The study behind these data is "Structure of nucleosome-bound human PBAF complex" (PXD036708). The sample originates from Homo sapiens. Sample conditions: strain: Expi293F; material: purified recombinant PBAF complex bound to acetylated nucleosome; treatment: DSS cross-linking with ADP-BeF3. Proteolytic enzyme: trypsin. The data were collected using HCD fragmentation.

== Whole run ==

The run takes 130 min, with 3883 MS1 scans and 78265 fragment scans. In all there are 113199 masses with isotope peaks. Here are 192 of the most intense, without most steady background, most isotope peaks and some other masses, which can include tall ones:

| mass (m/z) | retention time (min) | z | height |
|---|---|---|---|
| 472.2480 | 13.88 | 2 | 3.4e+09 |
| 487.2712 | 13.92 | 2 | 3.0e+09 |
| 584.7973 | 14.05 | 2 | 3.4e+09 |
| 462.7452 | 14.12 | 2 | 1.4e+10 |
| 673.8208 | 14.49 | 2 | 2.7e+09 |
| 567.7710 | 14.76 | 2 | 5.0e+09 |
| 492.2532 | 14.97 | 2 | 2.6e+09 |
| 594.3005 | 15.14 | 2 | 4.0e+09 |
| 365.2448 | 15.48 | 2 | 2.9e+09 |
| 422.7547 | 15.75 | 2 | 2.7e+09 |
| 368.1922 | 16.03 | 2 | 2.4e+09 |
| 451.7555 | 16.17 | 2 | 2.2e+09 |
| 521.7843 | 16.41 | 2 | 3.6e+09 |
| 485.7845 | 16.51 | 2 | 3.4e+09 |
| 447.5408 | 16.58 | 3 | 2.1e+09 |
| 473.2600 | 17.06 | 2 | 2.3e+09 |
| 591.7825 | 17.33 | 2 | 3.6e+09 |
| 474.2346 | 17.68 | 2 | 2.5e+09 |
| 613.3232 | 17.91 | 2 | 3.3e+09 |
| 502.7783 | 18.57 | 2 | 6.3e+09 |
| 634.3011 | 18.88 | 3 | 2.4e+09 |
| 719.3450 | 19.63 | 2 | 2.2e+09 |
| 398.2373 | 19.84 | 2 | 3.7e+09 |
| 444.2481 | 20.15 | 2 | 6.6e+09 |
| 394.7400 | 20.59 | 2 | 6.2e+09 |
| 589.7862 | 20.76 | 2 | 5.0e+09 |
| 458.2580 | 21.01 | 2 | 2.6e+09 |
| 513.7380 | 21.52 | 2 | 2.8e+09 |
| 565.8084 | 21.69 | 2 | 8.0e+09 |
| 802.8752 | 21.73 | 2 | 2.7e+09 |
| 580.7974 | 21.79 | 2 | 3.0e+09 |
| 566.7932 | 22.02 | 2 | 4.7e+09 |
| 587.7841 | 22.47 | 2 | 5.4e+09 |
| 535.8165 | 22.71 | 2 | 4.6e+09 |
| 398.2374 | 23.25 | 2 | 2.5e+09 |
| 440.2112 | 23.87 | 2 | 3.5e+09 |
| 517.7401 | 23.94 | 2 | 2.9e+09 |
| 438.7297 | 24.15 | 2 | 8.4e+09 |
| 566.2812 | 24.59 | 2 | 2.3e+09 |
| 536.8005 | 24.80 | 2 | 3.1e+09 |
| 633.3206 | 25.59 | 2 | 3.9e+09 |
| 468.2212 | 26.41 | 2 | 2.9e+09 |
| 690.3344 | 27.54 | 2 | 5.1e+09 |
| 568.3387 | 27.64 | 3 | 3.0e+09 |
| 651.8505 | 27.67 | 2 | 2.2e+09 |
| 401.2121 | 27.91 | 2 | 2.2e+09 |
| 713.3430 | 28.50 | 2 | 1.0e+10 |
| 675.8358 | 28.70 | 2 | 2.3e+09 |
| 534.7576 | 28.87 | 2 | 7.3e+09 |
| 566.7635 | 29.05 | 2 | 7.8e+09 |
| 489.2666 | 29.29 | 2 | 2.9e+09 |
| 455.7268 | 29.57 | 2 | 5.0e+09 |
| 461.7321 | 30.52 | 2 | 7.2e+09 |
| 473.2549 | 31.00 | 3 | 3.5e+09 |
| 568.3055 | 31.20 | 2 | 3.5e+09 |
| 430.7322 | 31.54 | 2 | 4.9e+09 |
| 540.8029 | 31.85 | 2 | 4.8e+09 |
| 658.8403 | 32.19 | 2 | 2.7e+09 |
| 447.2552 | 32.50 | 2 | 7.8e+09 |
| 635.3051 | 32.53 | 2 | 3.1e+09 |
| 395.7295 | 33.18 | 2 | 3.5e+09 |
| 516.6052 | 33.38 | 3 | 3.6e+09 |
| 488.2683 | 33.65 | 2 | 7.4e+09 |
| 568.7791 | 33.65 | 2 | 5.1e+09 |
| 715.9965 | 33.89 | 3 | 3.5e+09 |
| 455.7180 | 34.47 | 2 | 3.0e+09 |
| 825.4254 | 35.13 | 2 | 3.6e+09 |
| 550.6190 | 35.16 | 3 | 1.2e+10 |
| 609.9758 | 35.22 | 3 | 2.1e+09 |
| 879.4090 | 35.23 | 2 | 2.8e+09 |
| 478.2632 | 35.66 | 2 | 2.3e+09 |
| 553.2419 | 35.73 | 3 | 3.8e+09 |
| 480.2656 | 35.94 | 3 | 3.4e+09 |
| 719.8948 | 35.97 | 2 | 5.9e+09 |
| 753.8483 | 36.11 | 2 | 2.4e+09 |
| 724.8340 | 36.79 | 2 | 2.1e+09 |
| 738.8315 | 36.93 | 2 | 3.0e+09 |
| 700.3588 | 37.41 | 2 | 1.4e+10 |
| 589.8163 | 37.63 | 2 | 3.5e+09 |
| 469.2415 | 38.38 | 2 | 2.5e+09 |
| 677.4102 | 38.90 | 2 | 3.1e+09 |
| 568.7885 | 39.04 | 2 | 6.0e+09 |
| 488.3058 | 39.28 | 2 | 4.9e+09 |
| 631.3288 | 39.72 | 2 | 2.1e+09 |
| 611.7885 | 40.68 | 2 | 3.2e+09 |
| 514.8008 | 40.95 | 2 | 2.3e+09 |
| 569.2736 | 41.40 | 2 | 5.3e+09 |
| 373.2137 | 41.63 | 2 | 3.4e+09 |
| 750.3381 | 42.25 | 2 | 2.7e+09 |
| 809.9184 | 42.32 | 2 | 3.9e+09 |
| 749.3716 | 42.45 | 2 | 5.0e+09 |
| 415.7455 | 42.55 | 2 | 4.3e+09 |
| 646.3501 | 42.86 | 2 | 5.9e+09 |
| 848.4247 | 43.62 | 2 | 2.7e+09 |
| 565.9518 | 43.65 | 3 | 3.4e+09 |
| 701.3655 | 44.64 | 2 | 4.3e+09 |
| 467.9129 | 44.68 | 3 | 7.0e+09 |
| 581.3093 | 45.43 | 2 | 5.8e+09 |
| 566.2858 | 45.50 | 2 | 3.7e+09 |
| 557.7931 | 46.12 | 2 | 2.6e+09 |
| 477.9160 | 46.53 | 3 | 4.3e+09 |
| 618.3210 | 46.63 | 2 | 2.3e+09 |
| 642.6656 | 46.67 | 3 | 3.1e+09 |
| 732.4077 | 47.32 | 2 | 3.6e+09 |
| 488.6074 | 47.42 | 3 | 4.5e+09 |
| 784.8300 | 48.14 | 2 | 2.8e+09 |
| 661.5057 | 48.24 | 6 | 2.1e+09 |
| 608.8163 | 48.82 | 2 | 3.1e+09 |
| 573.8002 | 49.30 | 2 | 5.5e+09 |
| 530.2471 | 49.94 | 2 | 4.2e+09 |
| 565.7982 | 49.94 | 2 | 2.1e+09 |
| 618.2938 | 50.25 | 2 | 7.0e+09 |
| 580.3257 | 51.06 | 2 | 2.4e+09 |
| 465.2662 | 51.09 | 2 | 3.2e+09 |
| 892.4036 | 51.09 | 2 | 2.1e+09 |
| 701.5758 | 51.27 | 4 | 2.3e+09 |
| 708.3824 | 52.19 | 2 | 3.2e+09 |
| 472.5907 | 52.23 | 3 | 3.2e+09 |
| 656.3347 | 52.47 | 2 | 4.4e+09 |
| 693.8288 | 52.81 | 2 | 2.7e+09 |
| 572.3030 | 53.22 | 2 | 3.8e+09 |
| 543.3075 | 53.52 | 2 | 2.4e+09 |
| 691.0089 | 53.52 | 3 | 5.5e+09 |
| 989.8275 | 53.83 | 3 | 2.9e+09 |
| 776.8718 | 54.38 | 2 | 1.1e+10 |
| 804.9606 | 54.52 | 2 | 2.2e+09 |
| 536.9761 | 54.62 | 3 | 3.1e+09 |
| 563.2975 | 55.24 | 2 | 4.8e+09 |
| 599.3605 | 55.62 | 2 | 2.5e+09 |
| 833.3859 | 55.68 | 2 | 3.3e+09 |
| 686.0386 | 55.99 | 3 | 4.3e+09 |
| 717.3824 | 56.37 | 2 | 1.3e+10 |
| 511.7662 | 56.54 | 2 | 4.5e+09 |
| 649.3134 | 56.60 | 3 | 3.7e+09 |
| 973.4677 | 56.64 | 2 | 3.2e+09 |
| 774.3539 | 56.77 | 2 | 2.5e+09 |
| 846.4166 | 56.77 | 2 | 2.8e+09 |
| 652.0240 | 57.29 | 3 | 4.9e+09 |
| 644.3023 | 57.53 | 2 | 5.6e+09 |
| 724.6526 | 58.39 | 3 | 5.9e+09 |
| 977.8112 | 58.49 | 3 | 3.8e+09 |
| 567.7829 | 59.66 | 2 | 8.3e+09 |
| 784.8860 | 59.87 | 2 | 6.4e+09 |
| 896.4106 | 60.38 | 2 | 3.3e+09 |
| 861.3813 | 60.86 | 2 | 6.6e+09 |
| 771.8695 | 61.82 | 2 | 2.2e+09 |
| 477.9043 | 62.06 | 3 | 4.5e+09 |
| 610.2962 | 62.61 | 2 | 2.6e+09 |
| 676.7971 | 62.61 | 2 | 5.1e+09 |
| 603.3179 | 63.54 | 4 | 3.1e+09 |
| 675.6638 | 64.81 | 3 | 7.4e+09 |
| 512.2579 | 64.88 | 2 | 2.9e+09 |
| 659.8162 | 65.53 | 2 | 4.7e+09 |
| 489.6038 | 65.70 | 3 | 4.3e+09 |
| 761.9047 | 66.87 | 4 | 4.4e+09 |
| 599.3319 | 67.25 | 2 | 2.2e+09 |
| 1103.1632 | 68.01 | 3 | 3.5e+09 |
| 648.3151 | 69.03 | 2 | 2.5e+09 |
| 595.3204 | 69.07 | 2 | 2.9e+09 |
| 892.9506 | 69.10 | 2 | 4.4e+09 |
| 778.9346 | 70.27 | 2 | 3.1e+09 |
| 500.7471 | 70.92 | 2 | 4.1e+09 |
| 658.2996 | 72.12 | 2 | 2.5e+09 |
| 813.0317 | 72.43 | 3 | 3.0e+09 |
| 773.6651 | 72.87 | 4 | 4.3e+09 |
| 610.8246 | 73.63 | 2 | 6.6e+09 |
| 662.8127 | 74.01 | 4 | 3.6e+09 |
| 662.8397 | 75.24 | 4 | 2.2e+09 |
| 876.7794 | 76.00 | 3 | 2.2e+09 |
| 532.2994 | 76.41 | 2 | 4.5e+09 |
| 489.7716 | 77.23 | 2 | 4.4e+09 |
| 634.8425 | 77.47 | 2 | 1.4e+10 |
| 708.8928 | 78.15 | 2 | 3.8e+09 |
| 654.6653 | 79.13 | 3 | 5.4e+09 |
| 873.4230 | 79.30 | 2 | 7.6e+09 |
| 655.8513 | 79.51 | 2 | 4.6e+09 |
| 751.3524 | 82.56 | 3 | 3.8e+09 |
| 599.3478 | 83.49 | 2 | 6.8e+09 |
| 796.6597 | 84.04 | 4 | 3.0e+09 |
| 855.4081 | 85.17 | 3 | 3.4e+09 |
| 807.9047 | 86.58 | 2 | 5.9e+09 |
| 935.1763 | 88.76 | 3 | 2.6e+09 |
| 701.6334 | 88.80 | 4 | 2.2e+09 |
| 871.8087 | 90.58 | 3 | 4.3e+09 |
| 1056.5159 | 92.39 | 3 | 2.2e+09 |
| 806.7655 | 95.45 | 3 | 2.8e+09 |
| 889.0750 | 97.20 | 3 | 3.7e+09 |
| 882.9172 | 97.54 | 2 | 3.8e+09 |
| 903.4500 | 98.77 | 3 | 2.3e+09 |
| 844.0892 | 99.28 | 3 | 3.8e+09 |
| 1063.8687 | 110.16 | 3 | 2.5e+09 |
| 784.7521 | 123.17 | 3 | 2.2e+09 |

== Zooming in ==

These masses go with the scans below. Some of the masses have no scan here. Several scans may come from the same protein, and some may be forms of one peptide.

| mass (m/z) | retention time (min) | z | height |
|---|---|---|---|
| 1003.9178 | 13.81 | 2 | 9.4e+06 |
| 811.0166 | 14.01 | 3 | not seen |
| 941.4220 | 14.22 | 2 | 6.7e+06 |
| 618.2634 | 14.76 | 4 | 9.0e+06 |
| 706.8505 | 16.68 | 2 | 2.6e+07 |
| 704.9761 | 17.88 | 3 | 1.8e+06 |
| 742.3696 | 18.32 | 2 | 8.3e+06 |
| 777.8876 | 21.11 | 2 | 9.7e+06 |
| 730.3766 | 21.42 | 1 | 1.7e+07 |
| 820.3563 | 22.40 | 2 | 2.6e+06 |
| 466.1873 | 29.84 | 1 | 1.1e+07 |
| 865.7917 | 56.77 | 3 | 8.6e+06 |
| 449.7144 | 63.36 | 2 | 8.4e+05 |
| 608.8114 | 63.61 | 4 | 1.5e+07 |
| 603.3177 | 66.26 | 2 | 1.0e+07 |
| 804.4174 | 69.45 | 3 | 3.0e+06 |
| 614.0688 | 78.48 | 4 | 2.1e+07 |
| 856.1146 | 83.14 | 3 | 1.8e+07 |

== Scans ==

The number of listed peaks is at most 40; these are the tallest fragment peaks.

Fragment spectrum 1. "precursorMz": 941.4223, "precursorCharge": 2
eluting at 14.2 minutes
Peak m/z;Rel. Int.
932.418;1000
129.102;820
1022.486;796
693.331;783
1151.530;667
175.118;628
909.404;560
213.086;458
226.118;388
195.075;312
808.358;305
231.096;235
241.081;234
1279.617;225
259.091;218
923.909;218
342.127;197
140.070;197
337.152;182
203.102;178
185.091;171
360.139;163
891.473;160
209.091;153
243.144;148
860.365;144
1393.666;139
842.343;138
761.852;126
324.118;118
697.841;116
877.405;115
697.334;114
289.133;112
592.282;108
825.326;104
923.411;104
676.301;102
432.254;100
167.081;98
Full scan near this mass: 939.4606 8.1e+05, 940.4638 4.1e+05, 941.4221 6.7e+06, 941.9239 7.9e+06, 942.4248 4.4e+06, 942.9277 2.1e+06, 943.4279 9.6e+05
Assignments: 175.118 (y1), 203.102 (a2), 213.086 (b2-H2O), 231.096 (b2), 241.081 (int EE-H2O), 243.144 (int NK), 259.091 (int EE), 289.133 (int C[Carbamidomethyl]K), 342.127 (b3-H2O), 360.139 (b3), 432.254 (y3), 592.282 (y4), 676.301 (y5-NH3), 693.331 (y5), 697.334 (y11++), 697.841 (y11++ M+1), 761.852 (y12++), 808.358 (y6), 842.343 (b7-H2O), 860.365 (b7), 909.404 (y7), 932.418 (parent-H2O++), 1022.486 (y8), 1151.530 (y9), 1279.617 (y10), 1393.666 (y11)
Sequence: ETEENKELTDTC[Carbamidomethyl]KER (99%)
From: SWI/SNF complex subunit SMARCC1 (SMARCC1, Q92922)

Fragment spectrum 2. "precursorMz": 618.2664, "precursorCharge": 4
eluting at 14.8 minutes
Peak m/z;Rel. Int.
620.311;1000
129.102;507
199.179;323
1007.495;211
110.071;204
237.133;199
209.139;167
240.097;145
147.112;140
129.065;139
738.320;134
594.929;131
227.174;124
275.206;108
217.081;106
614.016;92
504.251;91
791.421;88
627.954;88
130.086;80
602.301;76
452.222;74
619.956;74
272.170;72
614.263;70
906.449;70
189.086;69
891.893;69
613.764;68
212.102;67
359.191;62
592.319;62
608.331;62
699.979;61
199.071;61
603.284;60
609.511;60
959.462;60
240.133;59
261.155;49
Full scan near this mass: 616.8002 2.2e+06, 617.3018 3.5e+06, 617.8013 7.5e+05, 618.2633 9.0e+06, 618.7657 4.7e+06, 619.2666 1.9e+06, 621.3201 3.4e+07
Assignments: 129.102 (y1-H2O), 130.086 (y1-NH3), 147.112 (y1), 240.097 (b2-H2O), 261.155 (y2), 594.929 (y15+++), 613.764 (parent-H2O++++), 614.016 (parent-NH3++++), 614.263 (parent-NH3++++ M+1), 627.954 (y16+++), 699.979 (y18+++), 738.320 (y19+++), 891.893 (y15++)
Sequence: EQDSEVSEDTKSEEKETEENK (90%)
From: SWI/SNF complex subunit SMARCC1 (SMARCC1, Q92922)

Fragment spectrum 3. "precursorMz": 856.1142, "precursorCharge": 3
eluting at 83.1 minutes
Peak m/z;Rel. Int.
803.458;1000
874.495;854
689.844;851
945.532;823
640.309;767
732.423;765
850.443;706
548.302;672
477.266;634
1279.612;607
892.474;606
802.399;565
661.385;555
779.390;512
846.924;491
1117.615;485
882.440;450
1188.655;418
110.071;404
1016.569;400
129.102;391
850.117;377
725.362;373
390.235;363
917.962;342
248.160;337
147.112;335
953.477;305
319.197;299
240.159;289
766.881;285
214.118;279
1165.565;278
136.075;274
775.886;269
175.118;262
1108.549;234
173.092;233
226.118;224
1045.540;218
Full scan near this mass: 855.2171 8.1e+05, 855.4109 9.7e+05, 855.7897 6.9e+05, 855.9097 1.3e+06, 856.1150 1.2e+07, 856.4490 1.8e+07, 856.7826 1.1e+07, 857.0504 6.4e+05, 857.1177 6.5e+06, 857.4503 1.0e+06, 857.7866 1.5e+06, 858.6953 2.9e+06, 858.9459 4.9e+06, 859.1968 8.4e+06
Assignments: 110.071 (imm. H), 129.102 (y1-H2O), 147.112 (y1), 173.092 (int AT), 214.118 (int NV), 248.160 (y2), 319.197 (y3), 390.235 (y4), 477.266 (y5), 548.302 (y6), 640.309 (b11++), 661.385 (y7), 689.844 (b12++), 725.362 (b13++), 732.423 (y8), 766.881 (b14-H2O++), 775.886 (b14++), 779.390 (b6), 802.399 (b15-H2O++), 803.458 (y9), 846.924 (b16++), 850.117 (parent-H2O+++), 850.443 (parent-NH3+++), 874.495 (y10), 882.440 (b17++), 892.474 (b7), 917.962 (b18++), 945.532 (y11), 953.477 (b19++), 1016.569 (y12), 1045.540 (b21++), 1108.549 (b9), 1117.615 (y13), 1165.565 (b10), 1188.655 (y14), 1279.612 (b11)
Sequence: KK[Formyl]VEHEISEGNVATAAAAALASAATK (75%); or [Formyl]-KKVEHEISEGNVATAAAAALASAATK (5%); or anything else (20%)
Same sequence; the site is what is uncertain.
From: SWI/SNF complex subunit SMARCC1 (SMARCC1, Q92922), if the peptide is right

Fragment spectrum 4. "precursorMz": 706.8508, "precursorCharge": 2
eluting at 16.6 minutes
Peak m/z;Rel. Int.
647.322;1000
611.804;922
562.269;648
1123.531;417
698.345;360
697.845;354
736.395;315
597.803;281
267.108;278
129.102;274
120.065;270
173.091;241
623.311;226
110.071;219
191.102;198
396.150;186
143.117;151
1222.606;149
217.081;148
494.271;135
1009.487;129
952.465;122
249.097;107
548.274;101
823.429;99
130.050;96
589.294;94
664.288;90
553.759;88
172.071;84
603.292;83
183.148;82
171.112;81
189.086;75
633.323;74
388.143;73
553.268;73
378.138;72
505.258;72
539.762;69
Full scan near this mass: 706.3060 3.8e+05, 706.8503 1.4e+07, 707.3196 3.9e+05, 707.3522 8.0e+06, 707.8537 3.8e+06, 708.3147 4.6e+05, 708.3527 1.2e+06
Assignments: 110.071 (imm. H), 120.065 (y1), 143.117 (int VA-CO), 171.112 (int VA), 172.071 (int GN), 173.091 (y2-H2O), 189.086 (int SE-CO), 191.102 (y2), 217.081 (int SE), 249.097 (int EH-H2O), 267.108 (int EH), 378.138 (int EHE-H2O), 388.143 (int SEGN), 396.150 (int EHE), 494.271 (b4), 553.268 (b10-H2O++), 553.759 (b10-NH3++), 562.269 (b10++), 603.292 (b11-NH3++), 611.804 (b11++), 623.311 (b5), 647.322 (b12++), 697.845 (parent-H2O++), 698.345 (parent-H2O++ M+1), 736.395 (b6), 823.429 (b7), 952.465 (b8), 1009.487 (b9), 1123.531 (b10), 1222.606 (b11)
Sequence: KVEHEISEGNVAT (99%)
From: SWI/SNF complex subunit SMARCC1 (SMARCC1, Q92922)

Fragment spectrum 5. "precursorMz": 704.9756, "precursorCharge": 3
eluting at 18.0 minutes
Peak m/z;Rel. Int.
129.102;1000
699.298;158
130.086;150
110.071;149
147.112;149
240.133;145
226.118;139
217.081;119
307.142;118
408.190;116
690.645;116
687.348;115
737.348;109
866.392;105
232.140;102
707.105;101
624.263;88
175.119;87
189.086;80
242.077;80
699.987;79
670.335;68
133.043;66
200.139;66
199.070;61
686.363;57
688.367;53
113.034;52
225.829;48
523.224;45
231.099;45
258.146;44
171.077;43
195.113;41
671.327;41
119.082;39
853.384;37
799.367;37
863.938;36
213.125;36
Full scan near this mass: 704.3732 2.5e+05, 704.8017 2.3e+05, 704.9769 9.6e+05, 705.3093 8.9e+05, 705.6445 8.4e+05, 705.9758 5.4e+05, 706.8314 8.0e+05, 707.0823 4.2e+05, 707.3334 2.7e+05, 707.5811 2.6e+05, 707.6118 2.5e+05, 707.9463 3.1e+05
Assignments: none made
Sequence: no peptide assigned

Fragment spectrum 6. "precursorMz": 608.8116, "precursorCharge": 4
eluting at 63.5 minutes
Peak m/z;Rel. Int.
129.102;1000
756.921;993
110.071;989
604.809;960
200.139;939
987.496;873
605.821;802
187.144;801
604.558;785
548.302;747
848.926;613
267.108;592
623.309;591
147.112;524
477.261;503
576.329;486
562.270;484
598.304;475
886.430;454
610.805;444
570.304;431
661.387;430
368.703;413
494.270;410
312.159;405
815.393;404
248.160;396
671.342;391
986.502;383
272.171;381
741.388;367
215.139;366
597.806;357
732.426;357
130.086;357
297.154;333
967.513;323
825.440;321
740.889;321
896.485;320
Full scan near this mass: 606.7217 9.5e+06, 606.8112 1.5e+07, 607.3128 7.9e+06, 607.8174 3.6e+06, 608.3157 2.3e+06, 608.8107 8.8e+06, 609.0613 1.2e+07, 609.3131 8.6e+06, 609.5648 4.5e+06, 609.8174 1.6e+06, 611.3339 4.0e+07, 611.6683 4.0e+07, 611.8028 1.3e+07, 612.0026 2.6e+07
Assignments: none made
Sequence: no reliable match

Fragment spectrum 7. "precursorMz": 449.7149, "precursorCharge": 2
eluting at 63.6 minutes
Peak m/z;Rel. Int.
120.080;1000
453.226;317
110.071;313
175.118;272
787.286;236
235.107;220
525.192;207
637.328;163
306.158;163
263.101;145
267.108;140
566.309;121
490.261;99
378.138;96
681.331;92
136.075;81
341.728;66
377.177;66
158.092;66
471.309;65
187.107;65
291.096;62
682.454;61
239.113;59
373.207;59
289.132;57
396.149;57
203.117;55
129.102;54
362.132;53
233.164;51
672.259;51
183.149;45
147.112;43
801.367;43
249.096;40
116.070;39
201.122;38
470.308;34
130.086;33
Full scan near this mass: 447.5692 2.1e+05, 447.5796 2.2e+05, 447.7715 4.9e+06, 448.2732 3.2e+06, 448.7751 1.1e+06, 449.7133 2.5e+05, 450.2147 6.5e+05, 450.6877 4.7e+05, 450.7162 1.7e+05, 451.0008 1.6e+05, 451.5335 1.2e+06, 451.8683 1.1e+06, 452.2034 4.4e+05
Assignments: 129.102 (y1-H2O), 130.086 (y1-NH3), 147.112 (y1), 306.158 (y5-H2O++), 373.207 (y3), 801.367 (y7)
Sequence: PDGQQPEK (55%); or anything else (45%)
From: SWI/SNF complex subunit SMARCC1 (SMARCC1, Q92922), if the peptide is right

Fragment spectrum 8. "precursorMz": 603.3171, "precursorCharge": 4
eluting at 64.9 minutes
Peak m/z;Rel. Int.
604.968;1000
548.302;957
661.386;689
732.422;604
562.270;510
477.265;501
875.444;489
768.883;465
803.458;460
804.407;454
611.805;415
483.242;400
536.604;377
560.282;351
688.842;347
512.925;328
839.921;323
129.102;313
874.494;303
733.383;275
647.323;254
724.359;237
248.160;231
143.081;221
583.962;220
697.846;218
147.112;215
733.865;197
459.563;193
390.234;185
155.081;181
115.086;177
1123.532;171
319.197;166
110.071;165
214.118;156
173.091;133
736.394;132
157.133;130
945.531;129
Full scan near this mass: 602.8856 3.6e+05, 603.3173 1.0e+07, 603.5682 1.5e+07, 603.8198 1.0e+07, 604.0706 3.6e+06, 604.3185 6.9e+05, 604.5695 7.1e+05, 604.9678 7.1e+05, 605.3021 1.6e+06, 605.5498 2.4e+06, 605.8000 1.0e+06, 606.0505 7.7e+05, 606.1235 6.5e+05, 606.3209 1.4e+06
Against scan 4, this peptide measures about 997.55 Da heavier. Recurring here: scan 4's b6, b10, b10++, b11++ and b12++.
Assignments: 110.071 (imm. H), 115.086 (int AA-CO), 129.102 (y1-H2O), 143.081 (int AA), 147.112 (y1), 155.081 (int AT-H2O), 173.091 (int AT), 214.118 (int NV), 248.160 (y2), 319.197 (y3), 390.234 (y4), 477.265 (y5), 512.925 (b15+++), 536.604 (b16+++), 548.302 (y6), 560.282 (b17+++), 562.270 (b10++), 583.962 (b18+++), 611.805 (b11++), 647.323 (b12++), 661.386 (y7), 688.842 (b13-H2O++), 697.846 (b13++), 724.359 (b14-H2O++), 732.422 (y8), 736.394 (b6), 768.883 (b15++), 803.458 (y9), 804.407 (b16++), 839.921 (b17++), 874.494 (y10), 875.444 (b18++), 945.531 (y11), 1123.532 (b10)
Sequence: KVEHEISEGNVATAAAAALASAATK (99%)
From: SWI/SNF complex subunit SMARCC1 (SMARCC1, Q92922)

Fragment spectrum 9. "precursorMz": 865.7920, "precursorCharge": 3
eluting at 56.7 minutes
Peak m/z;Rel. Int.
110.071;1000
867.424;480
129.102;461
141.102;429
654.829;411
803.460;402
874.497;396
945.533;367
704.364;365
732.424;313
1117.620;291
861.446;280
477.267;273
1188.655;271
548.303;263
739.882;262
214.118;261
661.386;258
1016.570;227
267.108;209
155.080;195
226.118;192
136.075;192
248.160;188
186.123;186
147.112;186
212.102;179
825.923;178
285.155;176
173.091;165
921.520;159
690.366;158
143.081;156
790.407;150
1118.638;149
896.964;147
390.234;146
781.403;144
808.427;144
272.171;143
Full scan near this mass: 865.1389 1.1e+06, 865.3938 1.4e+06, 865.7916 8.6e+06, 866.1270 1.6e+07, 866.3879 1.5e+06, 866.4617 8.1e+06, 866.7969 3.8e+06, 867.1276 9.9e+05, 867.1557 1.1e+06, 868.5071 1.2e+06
Assignments: 110.071 (imm. H), 129.102 (y1-H2O), 143.081 (int AA), 147.112 (y1), 155.080 (int AT-H2O), 173.091 (int AT), 186.123 (b1), 214.118 (int NV), 248.160 (y2), 267.108 (int EH), 285.155 (int NVA), 390.234 (y4), 477.267 (y5), 548.303 (y6), 654.829 (b11++), 661.386 (y7), 704.364 (b12++), 732.424 (y8), 739.882 (b13++), 781.403 (b14-H2O++), 790.407 (b14++), 803.460 (y9), 808.427 (b6), 825.923 (b15++), 861.446 (b16++), 874.497 (y10), 896.964 (b17++), 921.520 (b7), 945.533 (y11), 1016.570 (y12), 1117.620 (y13), 1188.655 (y14)
Sequence: [Carbamidomethyl]-KKVEHEISEGNVATAAAAALASAATK (40%); or KK[Carbamidomethyl]VEHEISEGNVATAAAAALASAATK (10%); or KKVEH[Carbamidomethyl]EISEGNVATAAAAALASAATK (10%); or K[Carbamidomethyl]KVEHEISEGNVATAAAAALASAATK (10%); or anything else (30%)
Same sequence; the site is what is uncertain.
From: SWI/SNF complex subunit SMARCC1 (SMARCC1, Q92922), if the peptide is right

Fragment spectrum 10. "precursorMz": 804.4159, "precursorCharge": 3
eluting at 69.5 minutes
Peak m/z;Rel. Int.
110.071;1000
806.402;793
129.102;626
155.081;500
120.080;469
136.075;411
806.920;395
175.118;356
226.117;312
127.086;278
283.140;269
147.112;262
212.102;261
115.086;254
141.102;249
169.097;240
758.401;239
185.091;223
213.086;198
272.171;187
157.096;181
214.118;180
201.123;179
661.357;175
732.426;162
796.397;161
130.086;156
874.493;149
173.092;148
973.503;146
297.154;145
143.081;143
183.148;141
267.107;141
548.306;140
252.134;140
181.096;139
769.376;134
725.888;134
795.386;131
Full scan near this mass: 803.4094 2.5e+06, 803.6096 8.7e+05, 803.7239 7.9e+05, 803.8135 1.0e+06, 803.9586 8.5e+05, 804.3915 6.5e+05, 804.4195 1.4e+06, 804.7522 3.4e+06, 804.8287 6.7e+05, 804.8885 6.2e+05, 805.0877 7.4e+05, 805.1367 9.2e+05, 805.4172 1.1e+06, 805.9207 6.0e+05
Assignments: 110.071 (imm. H), 129.102 (y1-H2O), 130.086 (y1-NH3), 147.112 (y1), 214.118 (int AAA), 548.306 (y6), 732.426 (y8), 769.376 (b15++), 796.397 (b16-NH3++), 806.402 (b7-NH3), 874.493 (y10)
Sequence: KVEHEISEGN[Deamidated]VATAAAAALASAATK (50%); or anything else (50%)
From: SWI/SNF complex subunit SMARCC1 (SMARCC1, Q92922), if the peptide is right

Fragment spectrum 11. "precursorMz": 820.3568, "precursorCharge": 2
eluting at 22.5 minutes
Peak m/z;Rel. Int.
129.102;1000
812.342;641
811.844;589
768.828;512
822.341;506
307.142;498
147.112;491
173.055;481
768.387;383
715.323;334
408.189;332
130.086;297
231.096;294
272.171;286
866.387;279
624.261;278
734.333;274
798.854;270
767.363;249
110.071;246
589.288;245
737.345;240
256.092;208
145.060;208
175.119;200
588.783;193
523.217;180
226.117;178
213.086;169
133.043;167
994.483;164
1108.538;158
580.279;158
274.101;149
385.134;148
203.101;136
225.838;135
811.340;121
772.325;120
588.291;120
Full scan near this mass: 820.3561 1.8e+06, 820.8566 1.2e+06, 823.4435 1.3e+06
Assignments: 129.102 (y1-H2O), 130.086 (y1-NH3), 133.043 (imm. C(cam)), 145.060 (a1), 147.112 (y1), 173.055 (b1), 203.101 (int TE-CO), 213.086 (int TE-H2O), 231.096 (int TE), 256.092 (b2-H2O), 274.101 (b2), 307.142 (y2), 385.134 (b3-H2O), 408.189 (y3), 523.217 (y4), 624.261 (y5), 734.333 (y12++), 737.345 (y6), 811.844 (parent-NH3++), 812.342 (parent-NH3++ M+1), 866.387 (y7), 994.483 (y8), 1108.538 (y9)
Sequence: [Carbamyl]-ETEENKELTDTC[Carbamidomethyl]K (90%)
From: SWI/SNF complex subunit SMARCC1 (SMARCC1, Q92922)

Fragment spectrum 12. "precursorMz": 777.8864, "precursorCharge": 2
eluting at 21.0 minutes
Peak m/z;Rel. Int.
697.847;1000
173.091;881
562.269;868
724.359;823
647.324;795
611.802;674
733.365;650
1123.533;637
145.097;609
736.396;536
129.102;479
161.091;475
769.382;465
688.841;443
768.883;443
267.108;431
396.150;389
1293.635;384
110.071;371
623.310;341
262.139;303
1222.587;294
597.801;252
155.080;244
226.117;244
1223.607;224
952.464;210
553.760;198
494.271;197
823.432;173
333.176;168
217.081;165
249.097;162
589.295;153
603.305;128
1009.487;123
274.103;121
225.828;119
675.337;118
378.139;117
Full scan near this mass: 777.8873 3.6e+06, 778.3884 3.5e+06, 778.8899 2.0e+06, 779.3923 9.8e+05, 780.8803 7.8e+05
Relative to scan 4, this peptide measures about 142.07 Da heavier. The peaks in common include scan 4's b7, b8, b9, b10, b10++, b11, b11++ and b12++. Moved by the same mass: scan 4's y1 to 262.139 (y3 here), y2 to 333.176 (y4 here).
Assignments: 110.071 (imm. H), 145.097 (int AT-CO), 155.080 (int AT-H2O), 161.091 (y2), 173.091 (int AT), 217.081 (int SE), 249.097 (int EH-H2O), 262.139 (y3), 267.108 (int EH), 274.103 (int SEG), 333.176 (y4), 378.139 (int EHE-H2O), 396.150 (int EHE), 494.271 (b4), 553.760 (b10-NH3++), 562.269 (b10++), 603.305 (y7), 611.802 (b11++), 623.310 (b5), 647.324 (b12++), 688.841 (b13-H2O++), 697.847 (b13++), 724.359 (b14-H2O++), 733.365 (b14++), 736.396 (b6), 768.883 (parent-H2O++), 769.382 (parent-NH3++), 823.432 (b7), 952.464 (b8), 1009.487 (b9), 1123.533 (b10), 1222.587 (b11), 1293.635 (b12)
Sequence: KVEHEISEGNVATAA (99%)
From: SWI/SNF complex subunit SMARCC1 (SMARCC1, Q92922)

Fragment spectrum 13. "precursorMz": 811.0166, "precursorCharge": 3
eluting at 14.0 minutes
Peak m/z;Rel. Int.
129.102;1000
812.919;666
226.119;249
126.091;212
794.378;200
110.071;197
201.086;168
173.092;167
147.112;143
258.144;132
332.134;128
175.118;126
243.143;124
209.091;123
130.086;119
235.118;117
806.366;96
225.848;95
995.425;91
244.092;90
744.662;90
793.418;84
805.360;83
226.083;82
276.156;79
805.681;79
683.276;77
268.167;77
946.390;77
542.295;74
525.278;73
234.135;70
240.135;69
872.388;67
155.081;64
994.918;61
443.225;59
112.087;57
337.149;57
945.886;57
Assignments: none made
Sequence: none found

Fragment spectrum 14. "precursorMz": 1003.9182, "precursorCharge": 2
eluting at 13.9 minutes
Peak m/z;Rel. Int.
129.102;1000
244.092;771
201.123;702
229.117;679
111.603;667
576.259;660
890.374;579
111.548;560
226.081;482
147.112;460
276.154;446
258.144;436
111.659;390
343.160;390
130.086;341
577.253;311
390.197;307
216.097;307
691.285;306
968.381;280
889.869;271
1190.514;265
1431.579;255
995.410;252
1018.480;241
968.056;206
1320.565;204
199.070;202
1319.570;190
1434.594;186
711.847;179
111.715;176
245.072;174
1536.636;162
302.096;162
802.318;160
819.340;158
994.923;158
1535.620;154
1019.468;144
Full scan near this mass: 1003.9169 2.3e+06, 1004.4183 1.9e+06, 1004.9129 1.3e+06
Assignments: 129.102 (y1-H2O), 130.086 (y1-NH3), 147.112 (y1), 201.123 (a2), 216.097 (int EN-CO), 226.081 (int EN-H2O), 229.117 (b2), 244.092 (int EN), 258.144 (y2-H2O), 276.154 (y2), 302.096 (int DEG), 343.160 (b3), 390.197 (y3), 576.259 (y5), 691.285 (y6), 802.318 (y7-NH3), 819.340 (y7), 889.869 (y16++), 890.374 (y8), 994.923 (parent-H2O++), 995.410 (parent-NH3++), 1018.480 (y9), 1190.514 (y11), 1319.570 (y12), 1320.565 (y12 M+1), 1431.579 (b13), 1434.594 (y13), 1535.620 (y14), 1536.636 (y14 M+1)
Sequence: VENETDEGDKAQDGENEK (99%)
From: SWI/SNF complex subunit SMARCC1 (SMARCC1, Q92922)

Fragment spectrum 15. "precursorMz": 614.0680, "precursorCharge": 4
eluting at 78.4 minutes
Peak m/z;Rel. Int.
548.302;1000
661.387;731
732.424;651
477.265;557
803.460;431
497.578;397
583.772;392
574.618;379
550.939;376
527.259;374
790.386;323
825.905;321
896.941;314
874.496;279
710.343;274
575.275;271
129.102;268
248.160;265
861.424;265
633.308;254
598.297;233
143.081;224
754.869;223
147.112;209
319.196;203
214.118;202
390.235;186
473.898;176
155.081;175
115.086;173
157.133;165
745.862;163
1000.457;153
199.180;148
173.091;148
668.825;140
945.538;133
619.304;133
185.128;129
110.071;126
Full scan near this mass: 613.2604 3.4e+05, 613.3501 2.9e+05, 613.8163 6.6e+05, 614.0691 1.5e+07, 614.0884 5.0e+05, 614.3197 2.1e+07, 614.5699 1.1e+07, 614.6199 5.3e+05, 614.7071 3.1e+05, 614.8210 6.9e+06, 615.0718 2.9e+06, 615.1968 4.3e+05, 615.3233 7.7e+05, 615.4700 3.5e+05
Assignments: none made
Sequence: no peptide assigned

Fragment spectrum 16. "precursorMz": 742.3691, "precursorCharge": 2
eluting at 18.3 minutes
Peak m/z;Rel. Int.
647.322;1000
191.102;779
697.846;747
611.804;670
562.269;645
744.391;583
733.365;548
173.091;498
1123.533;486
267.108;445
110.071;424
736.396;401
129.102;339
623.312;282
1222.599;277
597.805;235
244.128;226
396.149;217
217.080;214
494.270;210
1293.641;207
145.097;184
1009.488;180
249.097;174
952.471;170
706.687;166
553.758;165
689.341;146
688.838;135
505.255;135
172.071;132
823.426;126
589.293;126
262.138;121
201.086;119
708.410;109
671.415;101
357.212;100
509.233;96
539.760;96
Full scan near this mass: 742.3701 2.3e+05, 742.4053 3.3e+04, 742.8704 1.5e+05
Compared with scan 12, the neutral mass is about 71.03 Da lighter. Shared peaks include that scan's b9, b10, b10++, b11, b11++, b12, b12++ and b13++. Moved by the same mass: scan 12's y3 to 191.102 (y2 here), y4 to 262.138 (y3 here).
Assignments: 110.071 (imm. H), 172.071 (int GN), 173.091 (y2-H2O), 191.102 (y2), 217.080 (int SE), 244.128 (y3-H2O), 249.097 (int EH-H2O), 262.138 (y3), 267.108 (int EH), 357.212 (b3), 396.149 (int EHE), 494.270 (b4), 509.233 (int EHEI), 553.758 (b10-NH3++), 562.269 (b10++), 611.804 (b11++), 623.312 (b5), 647.322 (b12++), 688.838 (b13-H2O++), 689.341 (b13-H2O++ M+1), 697.846 (b13++), 733.365 (parent-H2O++), 736.396 (b6), 823.426 (b7), 952.471 (b8), 1009.488 (b9), 1123.533 (b10), 1222.599 (b11), 1293.641 (b12)
Sequence: KVEHEISEGNVATA (99%)
From: SWI/SNF complex subunit SMARCC1 (SMARCC1, Q92922)

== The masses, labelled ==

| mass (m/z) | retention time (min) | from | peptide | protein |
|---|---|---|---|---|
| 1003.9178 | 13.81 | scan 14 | VENETDEGDKAQDGENEK | SMARCC1 |
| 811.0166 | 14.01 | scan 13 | no label | - |
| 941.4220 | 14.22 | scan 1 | ETEENKELTDTC[Carbamidomethyl]KER | SMARCC1 |
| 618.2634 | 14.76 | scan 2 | EQDSEVSEDTKSEEKETEENK | SMARCC1 |
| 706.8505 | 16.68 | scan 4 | KVEHEISEGNVAT | SMARCC1 |
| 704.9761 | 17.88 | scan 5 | no label | - |
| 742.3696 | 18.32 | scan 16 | KVEHEISEGNVATA | SMARCC1 |
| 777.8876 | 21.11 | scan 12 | KVEHEISEGNVATAA | SMARCC1 |
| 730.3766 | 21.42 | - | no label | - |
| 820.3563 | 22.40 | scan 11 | [Carbamyl]-ETEENKELTDTC[Carbamidomethyl]K | SMARCC1 |
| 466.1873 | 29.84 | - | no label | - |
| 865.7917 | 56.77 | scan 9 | [Carbamidomethyl]-KKVEHEISEGNVATAAAAALASAATK (only a guess) | SMARCC1, if the peptide is right |
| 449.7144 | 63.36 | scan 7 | PDGQQPEK (uncertain) | SMARCC1, if the peptide is right |
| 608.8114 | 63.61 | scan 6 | no label | - |
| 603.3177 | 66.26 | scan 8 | KVEHEISEGNVATAAAAALASAATK | SMARCC1 |
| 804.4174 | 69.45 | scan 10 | KVEHEISEGN[Deamidated]VATAAAAALASAATK (only a guess) | SMARCC1, if the peptide is right |
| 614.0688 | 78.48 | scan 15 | no label | - |
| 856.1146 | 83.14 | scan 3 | KK[Formyl]VEHEISEGNVATAAAAALASAATK (uncertain) | SMARCC1, if the peptide is right |

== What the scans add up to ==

- Scans 1, 2, 4, 8, 11, 12, 14 and 16: 8 peptides of SWI/SNF complex subunit SMARCC1 (SMARCC1, Q92922). These scans cover residues 797-814, 819-848 and 856-880 of its 1105 residues. Scans 3, 7, 9 and 10 may belong here too.